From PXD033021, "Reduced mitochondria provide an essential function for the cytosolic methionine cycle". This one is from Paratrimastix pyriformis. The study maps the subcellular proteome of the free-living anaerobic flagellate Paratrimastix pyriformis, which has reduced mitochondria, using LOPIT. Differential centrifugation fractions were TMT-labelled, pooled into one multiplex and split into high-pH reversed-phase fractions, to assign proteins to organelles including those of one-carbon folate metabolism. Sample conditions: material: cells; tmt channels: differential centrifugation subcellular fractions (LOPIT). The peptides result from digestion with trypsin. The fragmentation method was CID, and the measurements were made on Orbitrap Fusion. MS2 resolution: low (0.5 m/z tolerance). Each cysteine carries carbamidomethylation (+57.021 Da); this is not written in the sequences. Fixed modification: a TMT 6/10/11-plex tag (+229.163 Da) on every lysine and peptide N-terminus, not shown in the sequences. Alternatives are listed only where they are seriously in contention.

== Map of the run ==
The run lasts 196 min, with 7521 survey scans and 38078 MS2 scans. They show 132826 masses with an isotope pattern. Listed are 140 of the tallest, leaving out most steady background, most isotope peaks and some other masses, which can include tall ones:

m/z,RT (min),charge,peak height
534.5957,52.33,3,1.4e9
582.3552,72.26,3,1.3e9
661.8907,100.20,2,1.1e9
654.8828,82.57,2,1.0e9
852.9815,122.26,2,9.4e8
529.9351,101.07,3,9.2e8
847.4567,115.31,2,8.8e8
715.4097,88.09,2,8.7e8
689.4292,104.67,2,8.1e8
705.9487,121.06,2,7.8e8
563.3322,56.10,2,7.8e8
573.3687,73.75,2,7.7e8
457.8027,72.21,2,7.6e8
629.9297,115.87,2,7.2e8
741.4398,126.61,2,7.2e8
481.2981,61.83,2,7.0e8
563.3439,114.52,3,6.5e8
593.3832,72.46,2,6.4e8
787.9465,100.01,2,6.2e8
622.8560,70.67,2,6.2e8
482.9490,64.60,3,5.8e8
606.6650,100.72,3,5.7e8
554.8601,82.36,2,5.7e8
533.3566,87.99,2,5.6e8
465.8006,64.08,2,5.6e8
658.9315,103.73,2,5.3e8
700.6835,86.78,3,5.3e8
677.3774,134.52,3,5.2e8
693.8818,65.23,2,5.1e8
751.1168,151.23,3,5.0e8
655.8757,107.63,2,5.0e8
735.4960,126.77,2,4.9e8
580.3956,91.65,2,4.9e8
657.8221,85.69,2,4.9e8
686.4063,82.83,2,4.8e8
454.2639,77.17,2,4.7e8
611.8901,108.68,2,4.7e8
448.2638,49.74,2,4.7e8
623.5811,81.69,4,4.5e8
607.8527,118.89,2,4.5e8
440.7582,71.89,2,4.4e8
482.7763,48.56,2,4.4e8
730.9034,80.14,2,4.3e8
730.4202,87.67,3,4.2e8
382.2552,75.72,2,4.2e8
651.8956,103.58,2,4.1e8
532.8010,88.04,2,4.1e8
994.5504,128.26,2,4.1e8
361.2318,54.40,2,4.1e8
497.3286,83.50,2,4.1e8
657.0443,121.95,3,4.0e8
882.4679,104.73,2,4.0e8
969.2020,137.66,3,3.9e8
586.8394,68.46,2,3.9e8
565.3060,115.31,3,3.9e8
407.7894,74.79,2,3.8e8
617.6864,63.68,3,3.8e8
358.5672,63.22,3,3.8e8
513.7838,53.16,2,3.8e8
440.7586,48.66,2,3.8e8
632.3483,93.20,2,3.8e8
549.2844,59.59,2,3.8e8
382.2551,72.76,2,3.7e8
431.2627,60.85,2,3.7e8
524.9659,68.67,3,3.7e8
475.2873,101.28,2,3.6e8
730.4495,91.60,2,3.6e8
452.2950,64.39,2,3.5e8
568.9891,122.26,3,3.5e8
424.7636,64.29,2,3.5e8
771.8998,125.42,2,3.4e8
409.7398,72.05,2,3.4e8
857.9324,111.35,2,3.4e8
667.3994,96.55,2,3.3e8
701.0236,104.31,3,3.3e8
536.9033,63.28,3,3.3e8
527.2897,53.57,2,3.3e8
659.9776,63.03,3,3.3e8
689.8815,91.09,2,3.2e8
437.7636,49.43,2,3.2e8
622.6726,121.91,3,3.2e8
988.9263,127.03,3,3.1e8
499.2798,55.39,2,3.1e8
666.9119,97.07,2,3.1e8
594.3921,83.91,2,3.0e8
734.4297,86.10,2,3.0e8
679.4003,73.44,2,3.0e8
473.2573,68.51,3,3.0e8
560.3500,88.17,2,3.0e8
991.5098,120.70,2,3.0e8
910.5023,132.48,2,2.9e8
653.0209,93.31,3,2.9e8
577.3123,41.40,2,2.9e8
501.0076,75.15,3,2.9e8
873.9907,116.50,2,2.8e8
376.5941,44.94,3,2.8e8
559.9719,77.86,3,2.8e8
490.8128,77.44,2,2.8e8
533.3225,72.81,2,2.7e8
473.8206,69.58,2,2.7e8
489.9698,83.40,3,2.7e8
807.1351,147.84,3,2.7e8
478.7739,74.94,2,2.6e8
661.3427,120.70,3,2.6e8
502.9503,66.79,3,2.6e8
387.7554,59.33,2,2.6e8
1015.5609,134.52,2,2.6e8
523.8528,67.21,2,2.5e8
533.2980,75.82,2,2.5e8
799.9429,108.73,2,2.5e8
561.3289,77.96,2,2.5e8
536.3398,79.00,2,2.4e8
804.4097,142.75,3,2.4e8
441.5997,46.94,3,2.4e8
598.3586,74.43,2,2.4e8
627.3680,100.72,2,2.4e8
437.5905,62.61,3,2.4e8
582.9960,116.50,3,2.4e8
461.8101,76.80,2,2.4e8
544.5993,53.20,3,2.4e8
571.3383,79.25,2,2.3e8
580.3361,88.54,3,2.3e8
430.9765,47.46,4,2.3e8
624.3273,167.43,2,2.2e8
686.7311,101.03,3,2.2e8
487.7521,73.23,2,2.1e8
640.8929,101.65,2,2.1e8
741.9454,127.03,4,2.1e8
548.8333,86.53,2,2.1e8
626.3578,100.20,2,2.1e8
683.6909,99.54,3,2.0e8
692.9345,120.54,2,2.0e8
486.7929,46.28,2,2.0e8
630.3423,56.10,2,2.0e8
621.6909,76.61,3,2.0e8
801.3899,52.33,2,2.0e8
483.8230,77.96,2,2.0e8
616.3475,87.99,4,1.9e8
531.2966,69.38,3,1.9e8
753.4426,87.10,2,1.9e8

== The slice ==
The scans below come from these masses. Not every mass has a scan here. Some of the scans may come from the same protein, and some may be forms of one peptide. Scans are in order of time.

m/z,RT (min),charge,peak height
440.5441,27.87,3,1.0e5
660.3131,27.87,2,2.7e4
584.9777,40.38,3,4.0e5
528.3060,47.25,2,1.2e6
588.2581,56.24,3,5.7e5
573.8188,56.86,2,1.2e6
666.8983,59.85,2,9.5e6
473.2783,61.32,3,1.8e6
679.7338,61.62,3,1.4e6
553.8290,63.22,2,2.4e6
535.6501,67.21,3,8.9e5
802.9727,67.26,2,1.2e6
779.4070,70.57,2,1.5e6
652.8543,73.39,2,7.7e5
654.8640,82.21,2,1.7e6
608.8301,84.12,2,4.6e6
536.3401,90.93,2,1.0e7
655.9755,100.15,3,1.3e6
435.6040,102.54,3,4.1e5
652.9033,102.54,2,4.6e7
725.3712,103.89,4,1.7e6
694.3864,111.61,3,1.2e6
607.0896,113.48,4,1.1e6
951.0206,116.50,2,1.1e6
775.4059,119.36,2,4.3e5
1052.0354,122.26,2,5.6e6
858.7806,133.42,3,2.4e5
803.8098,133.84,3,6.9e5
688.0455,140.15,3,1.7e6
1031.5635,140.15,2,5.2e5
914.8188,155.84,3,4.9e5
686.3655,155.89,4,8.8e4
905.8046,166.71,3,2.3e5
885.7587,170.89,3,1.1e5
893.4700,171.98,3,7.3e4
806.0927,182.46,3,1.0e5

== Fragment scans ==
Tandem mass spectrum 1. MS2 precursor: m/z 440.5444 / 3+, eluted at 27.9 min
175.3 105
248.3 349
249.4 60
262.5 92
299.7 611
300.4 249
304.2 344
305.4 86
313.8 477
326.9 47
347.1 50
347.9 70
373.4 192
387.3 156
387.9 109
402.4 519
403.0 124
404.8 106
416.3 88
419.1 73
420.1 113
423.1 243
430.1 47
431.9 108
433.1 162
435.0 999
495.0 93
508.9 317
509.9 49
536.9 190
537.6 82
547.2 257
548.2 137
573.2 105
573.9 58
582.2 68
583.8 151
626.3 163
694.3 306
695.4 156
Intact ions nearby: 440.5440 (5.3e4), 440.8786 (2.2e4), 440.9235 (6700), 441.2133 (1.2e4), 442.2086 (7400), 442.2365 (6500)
Shortlist: {"DSGHFNEER": "confident, 99%"}
Fragment matches: 304.2 [y2]; 433.1 [y3]; 547.2 [y4]; 694.3 [y5]; 347.9 [y5 2+]; 416.3 [y6 2+]; 626.3 [b4]; 313.8 [b4 2+]; 387.3 [b5 2+]; 508.9 [b7 2+]; 573.2 [b8 2+]; 695.4 [y5 13C]

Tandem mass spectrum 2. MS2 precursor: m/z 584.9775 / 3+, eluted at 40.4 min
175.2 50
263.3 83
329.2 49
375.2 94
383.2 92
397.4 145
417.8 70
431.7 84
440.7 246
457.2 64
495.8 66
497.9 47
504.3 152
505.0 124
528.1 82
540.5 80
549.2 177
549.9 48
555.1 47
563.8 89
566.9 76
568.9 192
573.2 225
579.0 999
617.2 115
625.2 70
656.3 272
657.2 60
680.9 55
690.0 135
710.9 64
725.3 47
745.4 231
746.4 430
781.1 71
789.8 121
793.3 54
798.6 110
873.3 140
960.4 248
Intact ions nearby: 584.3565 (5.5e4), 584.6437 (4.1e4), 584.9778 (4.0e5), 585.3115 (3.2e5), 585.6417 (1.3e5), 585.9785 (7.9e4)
Shortlist: {"VQAQHSQQLEAER": "confident, 99%"}
Fragment matches: 175.2 [y1]; 375.2 [y3]; 617.2 [y5]; 745.4 [y6]; 873.3 [y7]; 960.4 [y8]; 549.2 [y9 2+]; 329.2 [b1]; 457.2 [b2]; 528.1 [b3]; 656.3 [b4]; 793.3 [b5]; 397.4 [b5 2+]; 440.7 [b6 2+]; 505.0 [b7 2+]; 568.9 [b8 2+]; 625.2 [b9 2+]; 690.0 [b10 2+]; 725.3 [b11 2+]; 789.8 [b12 2+]; 431.7 [b6-H2O 2+]; 495.8 [b7-H2O 2+]; 680.9 [b10-H2O 2+]; 579.0 [p-H2O 3+]; 657.2 [b4 13C]

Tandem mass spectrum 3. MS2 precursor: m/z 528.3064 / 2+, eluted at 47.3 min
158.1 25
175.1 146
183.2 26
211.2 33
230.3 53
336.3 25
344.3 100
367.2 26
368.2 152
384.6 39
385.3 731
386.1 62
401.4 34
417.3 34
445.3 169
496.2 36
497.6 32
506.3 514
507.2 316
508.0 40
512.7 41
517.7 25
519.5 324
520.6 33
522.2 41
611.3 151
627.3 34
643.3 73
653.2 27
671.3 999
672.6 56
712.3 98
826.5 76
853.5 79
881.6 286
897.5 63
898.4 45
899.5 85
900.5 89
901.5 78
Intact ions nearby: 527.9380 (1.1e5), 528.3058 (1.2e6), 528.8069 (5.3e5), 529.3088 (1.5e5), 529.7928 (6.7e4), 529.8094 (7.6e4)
Shortlist: {"NTPEPIR": "likely, 75%"}
Fragment matches: 175.1 [y1]; 385.3 [y3]; 611.3 [y5]; 712.3 [y6]; 344.3 [b1]; 445.3 [b2]; 671.3 [b4]; 881.6 [b6]; 158.1 [y1-NH3]; 367.2 [y3-H2O]; 368.2 [y3-NH3]; 417.3 [a2]; 643.3 [a4]; 853.5 [a6]; 519.5 [p-H2O 2+]

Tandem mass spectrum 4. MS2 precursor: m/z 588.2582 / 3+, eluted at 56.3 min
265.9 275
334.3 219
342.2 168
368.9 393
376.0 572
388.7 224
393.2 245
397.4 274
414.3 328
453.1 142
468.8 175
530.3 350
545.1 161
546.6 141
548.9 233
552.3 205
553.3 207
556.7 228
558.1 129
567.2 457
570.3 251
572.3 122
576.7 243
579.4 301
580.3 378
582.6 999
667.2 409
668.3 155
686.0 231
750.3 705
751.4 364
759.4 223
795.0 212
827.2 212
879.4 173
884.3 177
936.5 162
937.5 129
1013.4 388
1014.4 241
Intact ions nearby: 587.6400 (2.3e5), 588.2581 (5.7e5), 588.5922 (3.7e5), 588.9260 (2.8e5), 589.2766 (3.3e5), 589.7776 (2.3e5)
Shortlist: {"CYNCGEYGHFAR": "confident, 99%"}
Fragment matches: 393.2 [y3]; 530.3 [y4]; 265.9 [y4 2+]; 750.3 [y6]; 376.0 [y6 2+]; 879.4 [y7]; 936.5 [y8]; 468.8 [y8 2+]; 548.9 [y9 2+]; 553.3 [b2]; 667.2 [b3]; 334.3 [b3 2+]; 827.2 [b4]; 414.3 [b4 2+]; 884.3 [b5]; 1013.4 [b6]; 686.0 [b9 2+]; 759.4 [b10 2+]; 795.0 [b11 2+]; 570.3 [y5-NH3]; 582.6 [p-H2O 3+]; 668.3 [b3 13C]; 751.4 [y6 13C]; 1014.4 [b6 13C]

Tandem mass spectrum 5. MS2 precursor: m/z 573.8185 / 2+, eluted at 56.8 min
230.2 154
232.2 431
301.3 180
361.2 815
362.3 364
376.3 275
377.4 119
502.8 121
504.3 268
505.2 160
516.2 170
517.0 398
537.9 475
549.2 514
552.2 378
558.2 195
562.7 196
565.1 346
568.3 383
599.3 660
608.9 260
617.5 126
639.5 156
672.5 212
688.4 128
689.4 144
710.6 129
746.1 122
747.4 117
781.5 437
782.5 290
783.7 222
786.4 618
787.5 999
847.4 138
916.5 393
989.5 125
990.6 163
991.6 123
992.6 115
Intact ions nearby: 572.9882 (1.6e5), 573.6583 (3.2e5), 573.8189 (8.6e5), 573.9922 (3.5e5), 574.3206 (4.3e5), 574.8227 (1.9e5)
Shortlist: {"AVGTLDEGR": "possible, 50%"}
Fragment matches: 232.2 [y2]; 361.2 [y3]; 747.4 [y7]; 301.3 [b1]; 786.4 [b6]; 565.1 [p-H2O 2+]

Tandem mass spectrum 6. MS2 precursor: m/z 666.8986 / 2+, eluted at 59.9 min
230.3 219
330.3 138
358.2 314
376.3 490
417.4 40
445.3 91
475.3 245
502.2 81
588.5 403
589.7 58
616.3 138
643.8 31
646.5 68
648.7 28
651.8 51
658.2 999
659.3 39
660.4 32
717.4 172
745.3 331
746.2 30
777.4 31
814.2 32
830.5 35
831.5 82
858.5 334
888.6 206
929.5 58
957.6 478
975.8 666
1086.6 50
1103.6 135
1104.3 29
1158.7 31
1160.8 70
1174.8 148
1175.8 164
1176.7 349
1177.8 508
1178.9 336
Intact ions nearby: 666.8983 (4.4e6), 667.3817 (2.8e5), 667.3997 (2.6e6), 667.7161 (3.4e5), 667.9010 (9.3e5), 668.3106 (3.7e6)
Shortlist: {"QSGNELVK": "confident, 99%"}
Fragment matches: 376.3 [y1]; 475.3 [y2]; 588.5 [y3]; 717.4 [y4]; 831.5 [y5]; 888.6 [y6]; 975.8 [y7]; 358.2 [b1]; 445.3 [b2]; 502.2 [b3]; 616.3 [b4]; 745.3 [b5]; 858.5 [b6]; 957.6 [b7]; 330.3 [a1]; 417.4 [a2]; 830.5 [a6]; 929.5 [a7]; 658.2 [p-H2O 2+]; 746.2 [b5 13C]

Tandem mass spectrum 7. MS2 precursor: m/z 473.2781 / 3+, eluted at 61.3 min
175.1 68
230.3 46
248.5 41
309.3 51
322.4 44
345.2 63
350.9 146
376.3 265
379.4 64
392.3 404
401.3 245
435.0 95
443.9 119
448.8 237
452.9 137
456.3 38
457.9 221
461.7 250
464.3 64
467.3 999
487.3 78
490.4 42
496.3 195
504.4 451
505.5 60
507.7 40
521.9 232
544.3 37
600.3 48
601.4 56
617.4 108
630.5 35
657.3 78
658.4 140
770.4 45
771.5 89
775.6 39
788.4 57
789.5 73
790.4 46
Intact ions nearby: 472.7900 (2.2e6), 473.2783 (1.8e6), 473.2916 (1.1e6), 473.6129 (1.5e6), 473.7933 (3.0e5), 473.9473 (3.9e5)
Shortlist: {"EHFGTLQK": "confident, 99%"}
Fragment matches: 376.3 [y1]; 504.4 [y2]; 617.4 [y3]; 309.3 [y3 2+]; 775.6 [y5]; 461.7 [y6 2+]; 496.3 [b2]; 322.4 [b3 2+]; 401.3 [b5 2+]; 457.9 [b6 2+]; 521.9 [b7 2+]; 487.3 [y2-NH3]; 452.9 [y6-H2O 2+]; 392.3 [b5-H2O 2+]; 448.8 [b6-H2O 2+]; 350.9 [b4 2+ or y4-H2O 2+]; 467.3 [p-H2O 3+]; 505.5 [y2 13C]

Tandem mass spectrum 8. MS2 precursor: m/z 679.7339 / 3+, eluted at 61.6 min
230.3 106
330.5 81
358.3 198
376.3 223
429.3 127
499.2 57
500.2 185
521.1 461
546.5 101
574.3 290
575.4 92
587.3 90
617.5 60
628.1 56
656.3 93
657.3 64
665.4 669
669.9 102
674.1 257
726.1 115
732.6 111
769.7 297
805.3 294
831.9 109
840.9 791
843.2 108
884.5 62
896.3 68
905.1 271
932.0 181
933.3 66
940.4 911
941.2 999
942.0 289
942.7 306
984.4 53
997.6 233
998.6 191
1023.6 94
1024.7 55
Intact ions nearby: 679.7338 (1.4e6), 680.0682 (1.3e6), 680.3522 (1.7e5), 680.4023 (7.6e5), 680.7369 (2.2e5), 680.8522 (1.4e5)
Shortlist: {"QAASSPLRPGPATPTK": "confident, 99%"}
Fragment matches: 376.3 [y1]; 574.3 [y3]; 997.6 [y8]; 499.2 [y8 2+]; 726.1 [y12 2+]; 769.7 [y13 2+]; 805.3 [y14 2+]; 840.9 [y15 2+]; 429.3 [b2]; 500.2 [b3]; 587.3 [b4]; 884.5 [b7]; 521.1 [b8 2+]; 732.6 [b13 2+]; 656.3 [b5-H2O]; 358.3 [b1 or y1-H2O]; 575.4 [y3 13C]

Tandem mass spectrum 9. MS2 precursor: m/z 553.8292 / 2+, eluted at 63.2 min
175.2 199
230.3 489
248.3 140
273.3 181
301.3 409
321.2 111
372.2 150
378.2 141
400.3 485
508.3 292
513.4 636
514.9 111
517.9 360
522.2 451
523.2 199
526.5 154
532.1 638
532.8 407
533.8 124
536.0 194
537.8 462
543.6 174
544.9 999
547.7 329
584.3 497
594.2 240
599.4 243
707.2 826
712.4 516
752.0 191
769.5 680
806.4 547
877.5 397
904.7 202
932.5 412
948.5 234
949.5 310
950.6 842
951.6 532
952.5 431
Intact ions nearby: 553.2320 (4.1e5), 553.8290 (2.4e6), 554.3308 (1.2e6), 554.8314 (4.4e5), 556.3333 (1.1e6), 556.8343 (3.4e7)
Shortlist: {"AVLAQGYR": "confident, 99%"}
Fragment matches: 175.2 [y1]; 523.2 [y4]; 594.2 [y5]; 707.2 [y6]; 806.4 [y7]; 400.3 [b2]; 513.4 [b3]; 584.3 [b4]; 712.4 [b5]; 769.5 [b6]; 932.5 [b7]; 378.2 [y3-NH3]; 273.3 [a1]; 372.2 [a2]; 544.9 [p-H2O 2+]

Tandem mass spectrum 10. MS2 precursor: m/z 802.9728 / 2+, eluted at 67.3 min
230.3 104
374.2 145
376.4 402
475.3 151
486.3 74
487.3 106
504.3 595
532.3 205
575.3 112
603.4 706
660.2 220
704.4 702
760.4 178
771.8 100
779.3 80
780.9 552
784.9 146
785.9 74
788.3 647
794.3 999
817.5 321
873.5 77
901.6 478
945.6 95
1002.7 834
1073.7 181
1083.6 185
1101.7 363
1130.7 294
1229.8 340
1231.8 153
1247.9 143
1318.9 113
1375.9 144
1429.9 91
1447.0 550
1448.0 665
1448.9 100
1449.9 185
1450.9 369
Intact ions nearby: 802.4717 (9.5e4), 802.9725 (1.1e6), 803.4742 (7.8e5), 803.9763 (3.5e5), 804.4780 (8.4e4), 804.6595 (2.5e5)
Shortlist: {"GSTGAGQITVQK": "confident, 99%"}
Fragment matches: 376.4 [y1]; 504.3 [y2]; 704.4 [y4]; 817.5 [y5]; 945.6 [y6]; 1002.7 [y7]; 1073.7 [y8]; 1130.7 [y9]; 1231.8 [y10]; 1318.9 [y11]; 374.2 [b2]; 475.3 [b3]; 532.3 [b4]; 788.3 [b7]; 901.6 [b8]; 1101.7 [b10]; 1229.8 [b11]; 486.3 [y2-H2O]; 487.3 [y2-NH3]; 1083.6 [b10-H2O]; 575.3 [a5]; 760.4 [a7]; 873.5 [a8]; 603.4 [y3 or b5]; 660.2 [b6 or y11 2+]; 794.3 [p-H2O 2+]

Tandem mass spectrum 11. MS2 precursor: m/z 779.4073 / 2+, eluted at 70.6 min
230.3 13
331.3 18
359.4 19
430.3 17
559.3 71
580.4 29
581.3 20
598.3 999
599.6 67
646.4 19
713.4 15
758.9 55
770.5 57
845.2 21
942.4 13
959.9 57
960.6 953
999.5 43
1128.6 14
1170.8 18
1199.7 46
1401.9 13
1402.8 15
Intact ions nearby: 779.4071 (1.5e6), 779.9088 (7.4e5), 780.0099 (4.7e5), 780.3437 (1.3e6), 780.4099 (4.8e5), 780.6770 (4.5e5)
Shortlist: {"EAESQADPLGGVR": "confident, 99%"}
Fragment matches: 598.3 [y6]; 999.5 [y10]; 430.3 [b2]; 559.3 [b3]; 646.4 [b4]; 845.2 [b6]; 960.6 [b7]; 1170.8 [b9]; 580.4 [y6-H2O]; 942.4 [b7-H2O]; 770.5 [p-H2O 2+]

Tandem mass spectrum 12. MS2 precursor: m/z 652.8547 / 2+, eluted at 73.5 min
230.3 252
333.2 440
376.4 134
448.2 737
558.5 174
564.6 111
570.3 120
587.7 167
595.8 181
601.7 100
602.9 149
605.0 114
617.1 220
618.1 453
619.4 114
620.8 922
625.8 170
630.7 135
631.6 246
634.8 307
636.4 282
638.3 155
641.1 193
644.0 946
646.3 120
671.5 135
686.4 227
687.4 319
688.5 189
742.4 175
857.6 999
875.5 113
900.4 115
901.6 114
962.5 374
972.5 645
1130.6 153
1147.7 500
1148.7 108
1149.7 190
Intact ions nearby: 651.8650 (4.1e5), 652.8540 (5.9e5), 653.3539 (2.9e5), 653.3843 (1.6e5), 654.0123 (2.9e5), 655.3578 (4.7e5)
Shortlist: {"LSQLADDSAR": "confident, 99%"}
Fragment matches: 333.2 [y3]; 448.2 [y4]; 875.5 [y8]; 962.5 [y9]; 558.5 [b3]; 671.5 [b4]; 742.4 [b5]; 857.6 [b6]; 972.5 [b7]; 1130.6 [b9]; 644.0 [p-H2O 2+]

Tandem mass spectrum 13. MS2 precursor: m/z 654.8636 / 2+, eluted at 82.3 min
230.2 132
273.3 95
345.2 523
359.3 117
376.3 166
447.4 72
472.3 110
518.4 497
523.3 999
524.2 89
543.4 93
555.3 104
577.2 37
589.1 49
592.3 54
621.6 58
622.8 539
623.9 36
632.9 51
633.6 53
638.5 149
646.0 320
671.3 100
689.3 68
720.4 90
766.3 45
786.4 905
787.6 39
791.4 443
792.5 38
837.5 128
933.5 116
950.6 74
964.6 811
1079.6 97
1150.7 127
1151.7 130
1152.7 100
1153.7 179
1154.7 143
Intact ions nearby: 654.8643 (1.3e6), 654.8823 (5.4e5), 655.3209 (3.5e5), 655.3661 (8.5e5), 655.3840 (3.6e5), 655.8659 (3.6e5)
Shortlist: {"DPFSDAAK": "confident, 99%"}
Fragment matches: 376.3 [y1]; 447.4 [y2]; 518.4 [y3]; 720.4 [y5]; 964.6 [y7]; 345.2 [b1]; 791.4 [b5]; 933.5 [b7]; 359.3 [y1-NH3]; 646.0 [p-H2O 2+]; 792.5 [b5 13C]

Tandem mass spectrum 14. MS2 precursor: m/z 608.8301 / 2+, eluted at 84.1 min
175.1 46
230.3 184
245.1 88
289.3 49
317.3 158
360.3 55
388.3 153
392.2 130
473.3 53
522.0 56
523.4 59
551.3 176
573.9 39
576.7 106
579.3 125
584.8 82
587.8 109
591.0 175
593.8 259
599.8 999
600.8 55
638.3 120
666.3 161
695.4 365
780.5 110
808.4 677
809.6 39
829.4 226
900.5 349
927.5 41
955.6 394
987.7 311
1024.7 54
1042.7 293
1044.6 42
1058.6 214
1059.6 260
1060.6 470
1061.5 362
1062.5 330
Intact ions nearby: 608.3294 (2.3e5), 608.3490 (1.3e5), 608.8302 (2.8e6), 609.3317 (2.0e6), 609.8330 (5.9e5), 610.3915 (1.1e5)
Shortlist: {"SAYSGLFSR": "confident, 99%"}
Fragment matches: 175.1 [y1]; 579.3 [y5]; 666.3 [y6]; 829.4 [y7]; 900.5 [y8]; 317.3 [b1]; 388.3 [b2]; 551.3 [b3]; 638.3 [b4]; 695.4 [b5]; 808.4 [b6]; 955.6 [b7]; 1042.7 [b8]; 245.1 [y2-NH3]; 392.2 [y3-NH3]; 1024.7 [b8-H2O]; 289.3 [a1]; 360.3 [a2]; 523.4 [a3]; 780.5 [a6]; 927.5 [a7]; 599.8 [p-H2O 2+]; 809.6 [b6 13C]

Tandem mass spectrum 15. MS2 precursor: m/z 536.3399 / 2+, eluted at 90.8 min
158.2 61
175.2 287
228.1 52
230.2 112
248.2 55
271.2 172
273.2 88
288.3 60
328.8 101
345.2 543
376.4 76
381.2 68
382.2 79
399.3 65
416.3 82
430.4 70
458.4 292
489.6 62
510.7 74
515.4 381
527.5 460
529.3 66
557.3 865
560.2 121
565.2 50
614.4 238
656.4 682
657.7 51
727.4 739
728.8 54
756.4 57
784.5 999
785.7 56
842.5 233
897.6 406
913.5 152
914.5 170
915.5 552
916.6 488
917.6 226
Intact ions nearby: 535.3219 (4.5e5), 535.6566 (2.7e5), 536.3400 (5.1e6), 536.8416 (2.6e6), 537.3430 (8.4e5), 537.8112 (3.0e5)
Shortlist: {"DLVVQLR": "confident, 99%"}
Fragment matches: 175.2 [y1]; 288.3 [y2]; 416.3 [y3]; 515.4 [y4]; 614.4 [y5]; 727.4 [y6]; 345.2 [b1]; 458.4 [b2]; 557.3 [b3]; 656.4 [b4]; 784.5 [b5]; 897.6 [b6]; 158.2 [y1-NH3]; 271.2 [y2-NH3]; 399.3 [y3-NH3]; 430.4 [a2]; 529.3 [a3]; 756.4 [a5]; 527.5 [p-H2O 2+]

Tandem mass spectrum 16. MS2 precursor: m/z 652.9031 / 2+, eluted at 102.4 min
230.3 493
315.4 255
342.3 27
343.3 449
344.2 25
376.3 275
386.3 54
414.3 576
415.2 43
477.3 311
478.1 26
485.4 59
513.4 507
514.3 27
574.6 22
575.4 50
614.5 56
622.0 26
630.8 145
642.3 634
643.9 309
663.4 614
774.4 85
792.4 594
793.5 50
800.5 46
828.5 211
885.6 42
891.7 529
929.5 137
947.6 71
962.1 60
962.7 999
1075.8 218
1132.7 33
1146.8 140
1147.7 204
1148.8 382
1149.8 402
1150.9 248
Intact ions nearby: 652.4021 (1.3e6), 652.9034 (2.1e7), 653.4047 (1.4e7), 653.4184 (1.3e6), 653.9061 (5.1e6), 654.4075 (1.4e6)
Shortlist: {"IAVEWTK": "confident, 99%"}
Fragment matches: 376.3 [y1]; 477.3 [y2]; 663.4 [y3]; 792.4 [y4]; 891.7 [y5]; 962.7 [y6]; 343.3 [b1]; 414.3 [b2]; 513.4 [b3]; 642.3 [b4]; 828.5 [b5]; 929.5 [b6]; 774.4 [y4-H2O]; 315.4 [a1]; 386.3 [a2]; 485.4 [a3]; 614.5 [a4]; 800.5 [a5]; 643.9 [p-H2O 2+]; 415.2 [b2 13C]; 478.1 [y2 13C]; 514.3 [b3 13C]; 793.5 [y4 13C]

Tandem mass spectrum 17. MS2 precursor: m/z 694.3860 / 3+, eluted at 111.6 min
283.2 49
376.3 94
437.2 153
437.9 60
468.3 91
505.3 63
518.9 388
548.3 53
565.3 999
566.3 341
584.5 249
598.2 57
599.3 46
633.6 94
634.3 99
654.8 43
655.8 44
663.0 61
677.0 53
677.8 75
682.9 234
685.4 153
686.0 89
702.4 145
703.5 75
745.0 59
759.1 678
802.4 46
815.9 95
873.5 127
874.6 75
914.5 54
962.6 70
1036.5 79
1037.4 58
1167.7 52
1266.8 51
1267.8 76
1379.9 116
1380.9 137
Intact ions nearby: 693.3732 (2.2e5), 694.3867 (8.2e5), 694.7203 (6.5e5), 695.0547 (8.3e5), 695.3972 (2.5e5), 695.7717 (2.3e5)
Shortlist: {"AASLTEAYMVIHPPPVR": "confident, 99%"}
Fragment matches: 468.3 [y4]; 565.3 [y5]; 283.2 [y5 2+]; 702.4 [y6]; 914.5 [y8]; 802.4 [b6]; 873.5 [b7]; 437.2 [b7 2+]; 1036.5 [b8]; 518.9 [b8 2+]; 1167.7 [b9]; 584.5 [b9 2+]; 1266.8 [b10]; 634.3 [b10 2+]; 1379.9 [b11]; 759.1 [b12 2+]; 548.3 [y5-NH3]; 685.4 [y6-NH3]; 566.3 [y5 13C]; 703.5 [y6 13C]; 874.6 [b7 13C]; 1037.4 [b8 13C]

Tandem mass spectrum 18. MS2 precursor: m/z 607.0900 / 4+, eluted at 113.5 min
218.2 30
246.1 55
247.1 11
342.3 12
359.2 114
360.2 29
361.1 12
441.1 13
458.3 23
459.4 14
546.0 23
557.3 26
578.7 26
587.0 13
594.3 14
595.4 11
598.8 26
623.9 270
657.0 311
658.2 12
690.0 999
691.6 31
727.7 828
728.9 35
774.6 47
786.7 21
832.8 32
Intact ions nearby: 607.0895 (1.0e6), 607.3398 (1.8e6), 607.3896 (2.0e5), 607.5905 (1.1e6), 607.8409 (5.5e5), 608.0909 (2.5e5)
Shortlist: unidentified

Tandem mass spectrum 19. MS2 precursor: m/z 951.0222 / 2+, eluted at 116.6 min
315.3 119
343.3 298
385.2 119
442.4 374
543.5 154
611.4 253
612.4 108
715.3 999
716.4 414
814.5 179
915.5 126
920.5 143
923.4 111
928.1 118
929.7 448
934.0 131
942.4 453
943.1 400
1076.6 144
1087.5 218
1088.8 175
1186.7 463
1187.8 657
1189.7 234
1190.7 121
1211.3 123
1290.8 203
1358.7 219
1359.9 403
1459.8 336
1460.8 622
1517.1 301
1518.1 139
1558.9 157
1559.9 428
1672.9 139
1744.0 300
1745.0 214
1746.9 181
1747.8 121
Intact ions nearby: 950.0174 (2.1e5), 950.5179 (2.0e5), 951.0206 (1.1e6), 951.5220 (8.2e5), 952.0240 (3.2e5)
Shortlist: {"LVTGDVFNNTPEPIR": "confident, 99%"}
Fragment matches: 385.2 [y3]; 611.4 [y5]; 1087.5 [y9]; 1186.7 [y10]; 1358.7 [y12]; 1459.8 [y13]; 1558.9 [y14]; 343.3 [b1]; 442.4 [b2]; 543.5 [b3]; 715.3 [b5]; 814.5 [b6]; 1189.7 [b9]; 1290.8 [b10]; 923.4 [y8-NH3]; 315.3 [a1]; 942.4 [p-H2O 2+]; 612.4 [y5 13C]; 716.4 [b5 13C]; 1190.7 [b9 13C]

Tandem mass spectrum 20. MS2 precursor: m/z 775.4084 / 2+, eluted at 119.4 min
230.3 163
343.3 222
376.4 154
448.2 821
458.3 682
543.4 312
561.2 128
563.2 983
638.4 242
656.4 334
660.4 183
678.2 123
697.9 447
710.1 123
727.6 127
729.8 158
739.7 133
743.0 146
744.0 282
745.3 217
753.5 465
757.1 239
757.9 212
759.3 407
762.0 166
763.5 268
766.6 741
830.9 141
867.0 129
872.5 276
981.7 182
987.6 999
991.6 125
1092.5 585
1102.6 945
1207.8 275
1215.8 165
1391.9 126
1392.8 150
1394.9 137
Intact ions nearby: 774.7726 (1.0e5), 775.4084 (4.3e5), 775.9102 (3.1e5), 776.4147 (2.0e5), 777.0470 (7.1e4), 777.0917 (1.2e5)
Shortlist: {"LDTTVLDDICR": "confident, 99%"}
Fragment matches: 448.2 [y3]; 563.2 [y4]; 678.2 [y5]; 991.6 [y8]; 1092.5 [y9]; 1207.8 [y10]; 343.3 [b1]; 458.3 [b2]; 660.4 [b4]; 759.3 [b5]; 872.5 [b6]; 987.6 [b7]; 1102.6 [b8]; 1215.8 [b9]; 766.6 [p-H2O 2+]

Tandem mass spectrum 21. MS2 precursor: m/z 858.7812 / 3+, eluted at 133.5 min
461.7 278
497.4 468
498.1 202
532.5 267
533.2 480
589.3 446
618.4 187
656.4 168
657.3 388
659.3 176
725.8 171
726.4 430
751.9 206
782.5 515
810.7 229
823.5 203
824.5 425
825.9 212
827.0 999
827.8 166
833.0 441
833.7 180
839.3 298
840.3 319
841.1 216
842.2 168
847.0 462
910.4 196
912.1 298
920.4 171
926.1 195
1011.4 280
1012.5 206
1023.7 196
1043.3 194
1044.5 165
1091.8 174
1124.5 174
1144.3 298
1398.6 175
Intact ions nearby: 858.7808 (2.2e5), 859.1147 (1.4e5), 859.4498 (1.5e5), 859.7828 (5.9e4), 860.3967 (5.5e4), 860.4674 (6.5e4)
Shortlist: {"EALLHEAALGTDLTASFDSDLR": "confident, 99%"}
Fragment matches: 839.3 [y7]; 910.4 [y8]; 1011.4 [y9]; 1124.5 [y10]; 827.0 [y16 2+]; 656.4 [b4]; 461.7 [b6 2+]; 497.4 [b7 2+]; 533.2 [b8 2+]; 589.3 [b9 2+]; 726.4 [b12 2+]; 782.5 [b13 2+]; 833.0 [b14 2+]; 912.1 [b16 2+]; 1043.3 [b18 2+]; 1144.3 [b20 2+]; 659.3 [b11-H2O 2+]; 1012.5 [y9 13C]

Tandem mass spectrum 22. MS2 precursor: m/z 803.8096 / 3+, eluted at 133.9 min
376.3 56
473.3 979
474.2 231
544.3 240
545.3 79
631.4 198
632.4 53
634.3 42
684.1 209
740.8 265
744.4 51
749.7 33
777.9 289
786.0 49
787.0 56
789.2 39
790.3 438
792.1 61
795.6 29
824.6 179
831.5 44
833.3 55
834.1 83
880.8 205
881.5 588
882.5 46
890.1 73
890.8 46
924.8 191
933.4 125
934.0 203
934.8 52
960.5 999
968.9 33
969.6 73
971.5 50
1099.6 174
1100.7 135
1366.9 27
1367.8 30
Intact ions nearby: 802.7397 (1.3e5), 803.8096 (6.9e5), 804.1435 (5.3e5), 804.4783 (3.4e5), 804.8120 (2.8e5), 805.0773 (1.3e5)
Shortlist: {"GNVTGEALQPAVLVSLSAPK": "confident, 99%"}
Fragment matches: 376.3 [y1]; 473.3 [y2]; 544.3 [y3]; 631.4 [y4]; 744.4 [y5]; 831.5 [y6]; 971.5 [b8]; 1099.6 [b9]; 634.3 [b11 2+]; 1366.9 [b12]; 684.1 [b12 2+]; 740.8 [b13 2+]; 790.3 [b14 2+]; 890.1 [b16 2+]; 934.0 [b17 2+]; 824.6 [b15-H2O 2+]; 881.5 [b16-H2O 2+]; 960.5 [b18-H2O 2+]; 474.2 [y2 13C]; 545.3 [y3 13C]; 632.4 [y4 13C]; 1100.7 [b9 13C]

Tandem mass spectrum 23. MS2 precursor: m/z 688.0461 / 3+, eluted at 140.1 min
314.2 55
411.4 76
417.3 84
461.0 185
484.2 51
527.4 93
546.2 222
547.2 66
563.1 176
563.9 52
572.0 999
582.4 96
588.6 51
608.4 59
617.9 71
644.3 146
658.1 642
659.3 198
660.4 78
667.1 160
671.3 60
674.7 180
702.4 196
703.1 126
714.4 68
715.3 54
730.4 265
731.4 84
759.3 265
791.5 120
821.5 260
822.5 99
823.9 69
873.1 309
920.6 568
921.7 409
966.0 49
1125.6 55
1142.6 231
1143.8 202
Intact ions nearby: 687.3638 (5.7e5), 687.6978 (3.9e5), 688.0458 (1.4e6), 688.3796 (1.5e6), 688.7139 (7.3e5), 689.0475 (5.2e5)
Shortlist: {"LALYMVPDTVALEQNR": "probable, 90%"}
Fragment matches: 417.3 [y3]; 546.2 [y4]; 659.3 [y5]; 730.4 [y6]; 1142.6 [y10]; 572.0 [y10 2+]; 527.4 [b3]; 821.5 [b5]; 411.4 [b5 2+]; 920.6 [b6]; 461.0 [b6 2+]; 667.1 [b10 2+]; 702.4 [b11 2+]; 823.9 [b13 2+]; 1125.6 [y10-NH3]; 608.4 [b9-H2O 2+]; 658.1 [b10-H2O 2+]; 759.3 [b12 2+ or y13-H2O 2+]; 547.2 [y4 13C]; 660.4 [y5 13C]; 731.4 [y6 13C]; 822.5 [b5 13C]; 921.7 [b6 13C]; 1143.8 [y10 13C]

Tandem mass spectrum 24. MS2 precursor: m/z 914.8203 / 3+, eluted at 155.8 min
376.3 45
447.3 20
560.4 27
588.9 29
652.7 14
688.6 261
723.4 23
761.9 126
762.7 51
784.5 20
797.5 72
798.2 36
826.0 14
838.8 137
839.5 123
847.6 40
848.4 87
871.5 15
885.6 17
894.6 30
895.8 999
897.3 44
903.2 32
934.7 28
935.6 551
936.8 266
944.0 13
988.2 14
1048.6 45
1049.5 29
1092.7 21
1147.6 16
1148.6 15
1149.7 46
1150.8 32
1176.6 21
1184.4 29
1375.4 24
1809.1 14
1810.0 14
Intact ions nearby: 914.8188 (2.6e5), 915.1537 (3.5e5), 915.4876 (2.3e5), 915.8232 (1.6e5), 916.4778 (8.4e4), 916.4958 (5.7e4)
Shortlist: {"DPNVEQTYQAFATLPDYLAK": "confident, 99%"}
Fragment matches: 376.3 [y1]; 447.3 [y2]; 560.4 [y3]; 723.4 [y4]; 935.6 [y6]; 1048.6 [y7]; 1149.7 [y8]; 1176.6 [b8]; 588.9 [b8 2+]; 688.6 [b10 2+]; 761.9 [b11 2+]; 797.5 [b12 2+]; 848.4 [b13 2+]; 1184.4 [b19 2+]; 838.8 [b13-H2O 2+]; 895.8 [b14-H2O 2+]; 1049.5 [y7 13C]; 1150.8 [y8 13C]

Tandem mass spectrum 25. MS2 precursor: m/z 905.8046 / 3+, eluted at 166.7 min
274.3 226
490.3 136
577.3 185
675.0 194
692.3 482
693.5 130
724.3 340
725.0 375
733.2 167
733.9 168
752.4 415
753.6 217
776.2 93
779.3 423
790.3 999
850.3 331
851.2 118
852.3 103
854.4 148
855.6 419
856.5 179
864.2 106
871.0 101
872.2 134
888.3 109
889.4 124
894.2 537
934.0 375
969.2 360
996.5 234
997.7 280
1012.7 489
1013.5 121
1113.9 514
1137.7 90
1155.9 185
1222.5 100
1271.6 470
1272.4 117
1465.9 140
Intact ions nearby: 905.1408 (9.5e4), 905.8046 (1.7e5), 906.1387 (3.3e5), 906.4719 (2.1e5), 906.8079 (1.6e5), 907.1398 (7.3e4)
Shortlist: {"YIFVPFPEGSVIMVGASDSTDVR": "confident, 99%"}
Fragment matches: 274.3 [y2]; 490.3 [y4]; 577.3 [y5]; 692.3 [y6]; 779.3 [y7]; 850.3 [y8]; 752.4 [b4]; 996.5 [b6]; 1465.9 [b11]; 733.2 [b11 2+]; 790.3 [b12 2+]; 855.6 [b13 2+]; 969.2 [b16 2+]; 1012.7 [b17 2+]; 1113.9 [b19 2+]; 1271.6 [b22 2+]; 889.4 [y9-H2O]; 724.3 [b11-H2O 2+]; 934.0 [y18 2+ or b15 2+]; 851.2 [y8 13C]

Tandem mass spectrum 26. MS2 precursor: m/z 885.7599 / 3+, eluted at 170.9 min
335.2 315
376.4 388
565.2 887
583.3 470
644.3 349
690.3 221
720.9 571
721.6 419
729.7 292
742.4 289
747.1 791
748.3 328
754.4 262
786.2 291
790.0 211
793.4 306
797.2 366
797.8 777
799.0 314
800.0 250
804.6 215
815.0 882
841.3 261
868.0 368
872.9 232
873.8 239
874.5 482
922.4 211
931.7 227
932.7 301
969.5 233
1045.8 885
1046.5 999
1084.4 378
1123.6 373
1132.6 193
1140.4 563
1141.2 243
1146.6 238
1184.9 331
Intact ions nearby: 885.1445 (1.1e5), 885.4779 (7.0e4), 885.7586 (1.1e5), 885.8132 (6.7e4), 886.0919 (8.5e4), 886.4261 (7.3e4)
Shortlist: {"ADIAAAVQTLQEMGFSEVDDCR": "probable, 90%"}
Fragment matches: 335.2 [y2]; 565.2 [y4]; 1084.4 [y9]; 742.4 [b6]; 841.3 [b7]; 969.5 [b8]; 720.9 [b12 2+]; 786.2 [b13 2+]; 815.0 [b14 2+]; 1046.5 [b18 2+]; 793.4 [y6 or y13 2+]

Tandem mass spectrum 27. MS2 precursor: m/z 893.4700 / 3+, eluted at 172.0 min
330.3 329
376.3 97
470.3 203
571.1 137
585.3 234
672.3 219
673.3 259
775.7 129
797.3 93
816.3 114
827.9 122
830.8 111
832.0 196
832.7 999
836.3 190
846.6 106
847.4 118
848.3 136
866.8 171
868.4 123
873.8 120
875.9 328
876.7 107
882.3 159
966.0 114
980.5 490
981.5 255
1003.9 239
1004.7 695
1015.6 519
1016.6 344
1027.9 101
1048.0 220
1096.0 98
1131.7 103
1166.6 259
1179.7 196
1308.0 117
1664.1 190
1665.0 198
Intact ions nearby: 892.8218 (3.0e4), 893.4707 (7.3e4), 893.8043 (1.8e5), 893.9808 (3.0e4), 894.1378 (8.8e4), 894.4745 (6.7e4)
Shortlist: {"FQYQ(+0.98)ALPSQEQLPFVSPSAPTL": "possible, 45%", "FQ(+0.98)YQALPSQEQLPFVSPSAPTL": "possible, 40%"}
The doubt is over which residue is modified.
Fragment matches (first sequence): 330.3 [y3]; 585.3 [y6]; 672.3 [y7]; 1015.6 [y10]; 797.3 [b4]; 868.4 [b5]; 1664.1 [b12]; 832.7 [b12 2+]; 1003.9 [b15 2+]; 1096.0 [b17 2+]; 470.3 [y5-H2O]; 1016.6 [y10 13C]; 1665.0 [b12 13C]

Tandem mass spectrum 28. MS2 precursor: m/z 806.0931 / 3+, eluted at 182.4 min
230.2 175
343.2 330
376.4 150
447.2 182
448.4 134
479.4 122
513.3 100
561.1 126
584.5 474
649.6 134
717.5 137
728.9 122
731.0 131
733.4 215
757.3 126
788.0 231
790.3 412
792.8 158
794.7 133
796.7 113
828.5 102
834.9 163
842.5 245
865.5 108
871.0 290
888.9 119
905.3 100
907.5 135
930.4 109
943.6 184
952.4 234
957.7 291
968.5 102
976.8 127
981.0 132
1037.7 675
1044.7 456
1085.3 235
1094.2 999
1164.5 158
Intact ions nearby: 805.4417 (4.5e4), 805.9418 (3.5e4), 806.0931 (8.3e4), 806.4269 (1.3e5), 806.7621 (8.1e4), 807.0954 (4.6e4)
Shortlist: {"LAGLPFESPADEGLGGYGILPN": "probable, 90%"}
Fragment matches: 230.2 [y2]; 343.2 [y3]; 513.3 [y5]; 733.4 [y7]; 790.3 [y8]; 584.5 [b4]; 828.5 [b6]; 957.7 [b7]; 479.4 [b7 2+]; 1044.7 [b8]; 728.9 [b12 2+]; 757.3 [b13 2+]; 842.5 [b15 2+]; 871.0 [b16 2+]; 981.0 [b18 2+]; 1037.7 [b19 2+]; 1094.2 [b20 2+]; 1085.3 [b20-H2O 2+]; 943.6 [b17-H2O 2+ or y10-NH3]

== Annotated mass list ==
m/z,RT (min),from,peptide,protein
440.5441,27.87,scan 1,DSGHFNEER,Cyclin fold protein (A0ABQ8URJ7)
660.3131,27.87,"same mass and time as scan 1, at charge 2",DSGHFNEER,Cyclin fold protein (A0ABQ8URJ7)
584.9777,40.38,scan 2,VQAQHSQQLEAER,Uncharacterized protein (A0ABQ8UN54)
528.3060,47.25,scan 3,NTPEPIR (uncertain),"Protein kinase domain-containing protein (A0ABQ8UP85), if the peptide is right"
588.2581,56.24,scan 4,CYNCGEYGHFAR,Cyclin fold protein (A0ABQ8URJ7)
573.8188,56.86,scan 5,AVGTLDEGR (only a guess),"Uncharacterized protein (A0ABQ8UCI9), if the peptide is right"
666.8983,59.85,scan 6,QSGNELVK,peptidylprolyl isomerase (A0ABQ8UNC5)
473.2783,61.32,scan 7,EHFGTLQK,Importin beta-2 subunit family protein (A0ABQ8UVJ9)
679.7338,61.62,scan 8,QAASSPLRPGPATPTK,Uncharacterized protein (A0ABQ8UCI9)
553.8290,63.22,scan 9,AVLAQGYR,Peptidase M16C associated domain-containing protein (A0ABQ8UEQ7)
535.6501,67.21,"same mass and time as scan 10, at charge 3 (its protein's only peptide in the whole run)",GSTGAGQITVQK,Uncharacterized protein (A0ABQ8UH37) (rests on one peptide)
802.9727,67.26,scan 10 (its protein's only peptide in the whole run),GSTGAGQITVQK,Uncharacterized protein (A0ABQ8UH37) (rests on one peptide)
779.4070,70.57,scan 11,EAESQADPLGGVR,Importin beta-2 subunit family protein (A0ABQ8UVJ9)
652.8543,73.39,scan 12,LSQLADDSAR,Uncharacterized protein (A0ABQ8UN54)
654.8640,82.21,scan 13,DPFSDAAK,Peptidase M16C associated domain-containing protein (A0ABQ8UEQ7)
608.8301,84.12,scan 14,SAYSGLFSR,peptidylprolyl isomerase (A0ABQ8UNC5)
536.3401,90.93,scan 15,DLVVQLR,peptidylprolyl isomerase (A0ABQ8UNC5)
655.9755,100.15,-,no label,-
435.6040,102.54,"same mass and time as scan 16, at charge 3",IAVEWTK,Cyclin fold protein (A0ABQ8URJ7)
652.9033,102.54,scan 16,IAVEWTK,Cyclin fold protein (A0ABQ8URJ7)
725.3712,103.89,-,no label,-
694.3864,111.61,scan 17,AASLTEAYMVIHPPPVR,Ubiquitin-like domain-containing protein (A0ABQ8U7K2)
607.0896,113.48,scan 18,no label,-
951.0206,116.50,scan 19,LVTGDVFNNTPEPIR,Protein kinase domain-containing protein (A0ABQ8UP85)
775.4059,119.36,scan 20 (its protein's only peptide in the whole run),LDTTVLDDICR,Uncharacterized protein (A0ABQ8UBI7) (rests on one peptide)
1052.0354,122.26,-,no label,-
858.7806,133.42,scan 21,EALLHEAALGTDLTASFDSDLR,Peptidase M16C associated domain-containing protein (A0ABQ8UEQ7)
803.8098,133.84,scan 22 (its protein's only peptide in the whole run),GNVTGEALQPAVLVSLSAPK,NAD(P)H-hydrate epimerase (A0ABQ8U4B2) (rests on one peptide)
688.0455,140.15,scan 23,LALYMVPDTVALEQNR,Importin beta-2 subunit family protein (A0ABQ8UVJ9)
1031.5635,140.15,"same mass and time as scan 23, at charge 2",LALYMVPDTVALEQNR,Importin beta-2 subunit family protein (A0ABQ8UVJ9)
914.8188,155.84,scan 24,DPNVEQTYQAFATLPDYLAK,Peptidase M16C associated domain-containing protein (A0ABQ8UEQ7)
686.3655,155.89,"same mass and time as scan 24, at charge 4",DPNVEQTYQAFATLPDYLAK,Peptidase M16C associated domain-containing protein (A0ABQ8UEQ7)
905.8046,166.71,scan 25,YIFVPFPEGSVIMVGASDSTDVR,Uncharacterized protein (A0ABQ8UCI9)
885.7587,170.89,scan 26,ADIAAAVQTLQEMGFSEVDDCR,Ubiquitin-like domain-containing protein (A0ABQ8U7K2)
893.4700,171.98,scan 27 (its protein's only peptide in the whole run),FQYQ(+0.98)ALPSQEQLPFVSPSAPTL (site uncertain),Uncharacterized protein (A0ABQ8UD02) (rests on one peptide)
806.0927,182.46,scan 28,LAGLPFESPADEGLGGYGILPN,Protein kinase domain-containing protein (A0ABQ8UP85)

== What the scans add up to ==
- Scans 1, 4 and 16: 3 peptides of Cyclin fold protein (PAPYR_2924, A0ABQ8URJ7). These scans cover residues 445-460 and 465-476 of its 621 residues.
- Scans 2 and 12: 2 peptides of Uncharacterized protein (PAPYR_4481, A0ABQ8UN54). These scans cover residues 2128-2140 and 3166-3175 of its 3204 residues.
- Scans 6, 14 and 15: 3 peptides of peptidylprolyl isomerase (PAPYR_3706, A0ABQ8UNC5). These scans cover residues 143-150, 173-179 and 295-303 of its 385 residues.
- Scans 7, 11 and 23: 3 peptides of Importin beta-2 subunit family protein (PAPYR_370, A0ABQ8UVJ9). These scans cover residues 27-42, 173-180 and 586-598 of its 1204 residues.
- Scans 8 and 25: 2 peptides of Uncharacterized protein (PAPYR_7645, A0ABQ8UCI9). These scans cover residues 256-278 and 1116-1131 of its 1928 residues. Scan 5 may belong here too.
- Scans 9, 13, 21 and 24: 4 peptides of Peptidase M16C associated domain-containing protein (PAPYR_8697, A0ABQ8UEQ7). These scans cover residues 82-89, 360-381, 1309-1328 and 1420-1427 of its 1475 residues.
- Scans 17 and 26: 2 peptides of Ubiquitin-like domain-containing protein (PAPYR_9788, A0ABQ8U7K2). These scans cover residues 136-152 and 670-691 of its 823 residues.
- Scans 19 and 28: 2 peptides of Protein kinase domain-containing protein (PAPYR_4610, A0ABQ8UP85). These scans cover residues 79-100 and 139-153 of its 386 residues. Scan 3 may belong here too.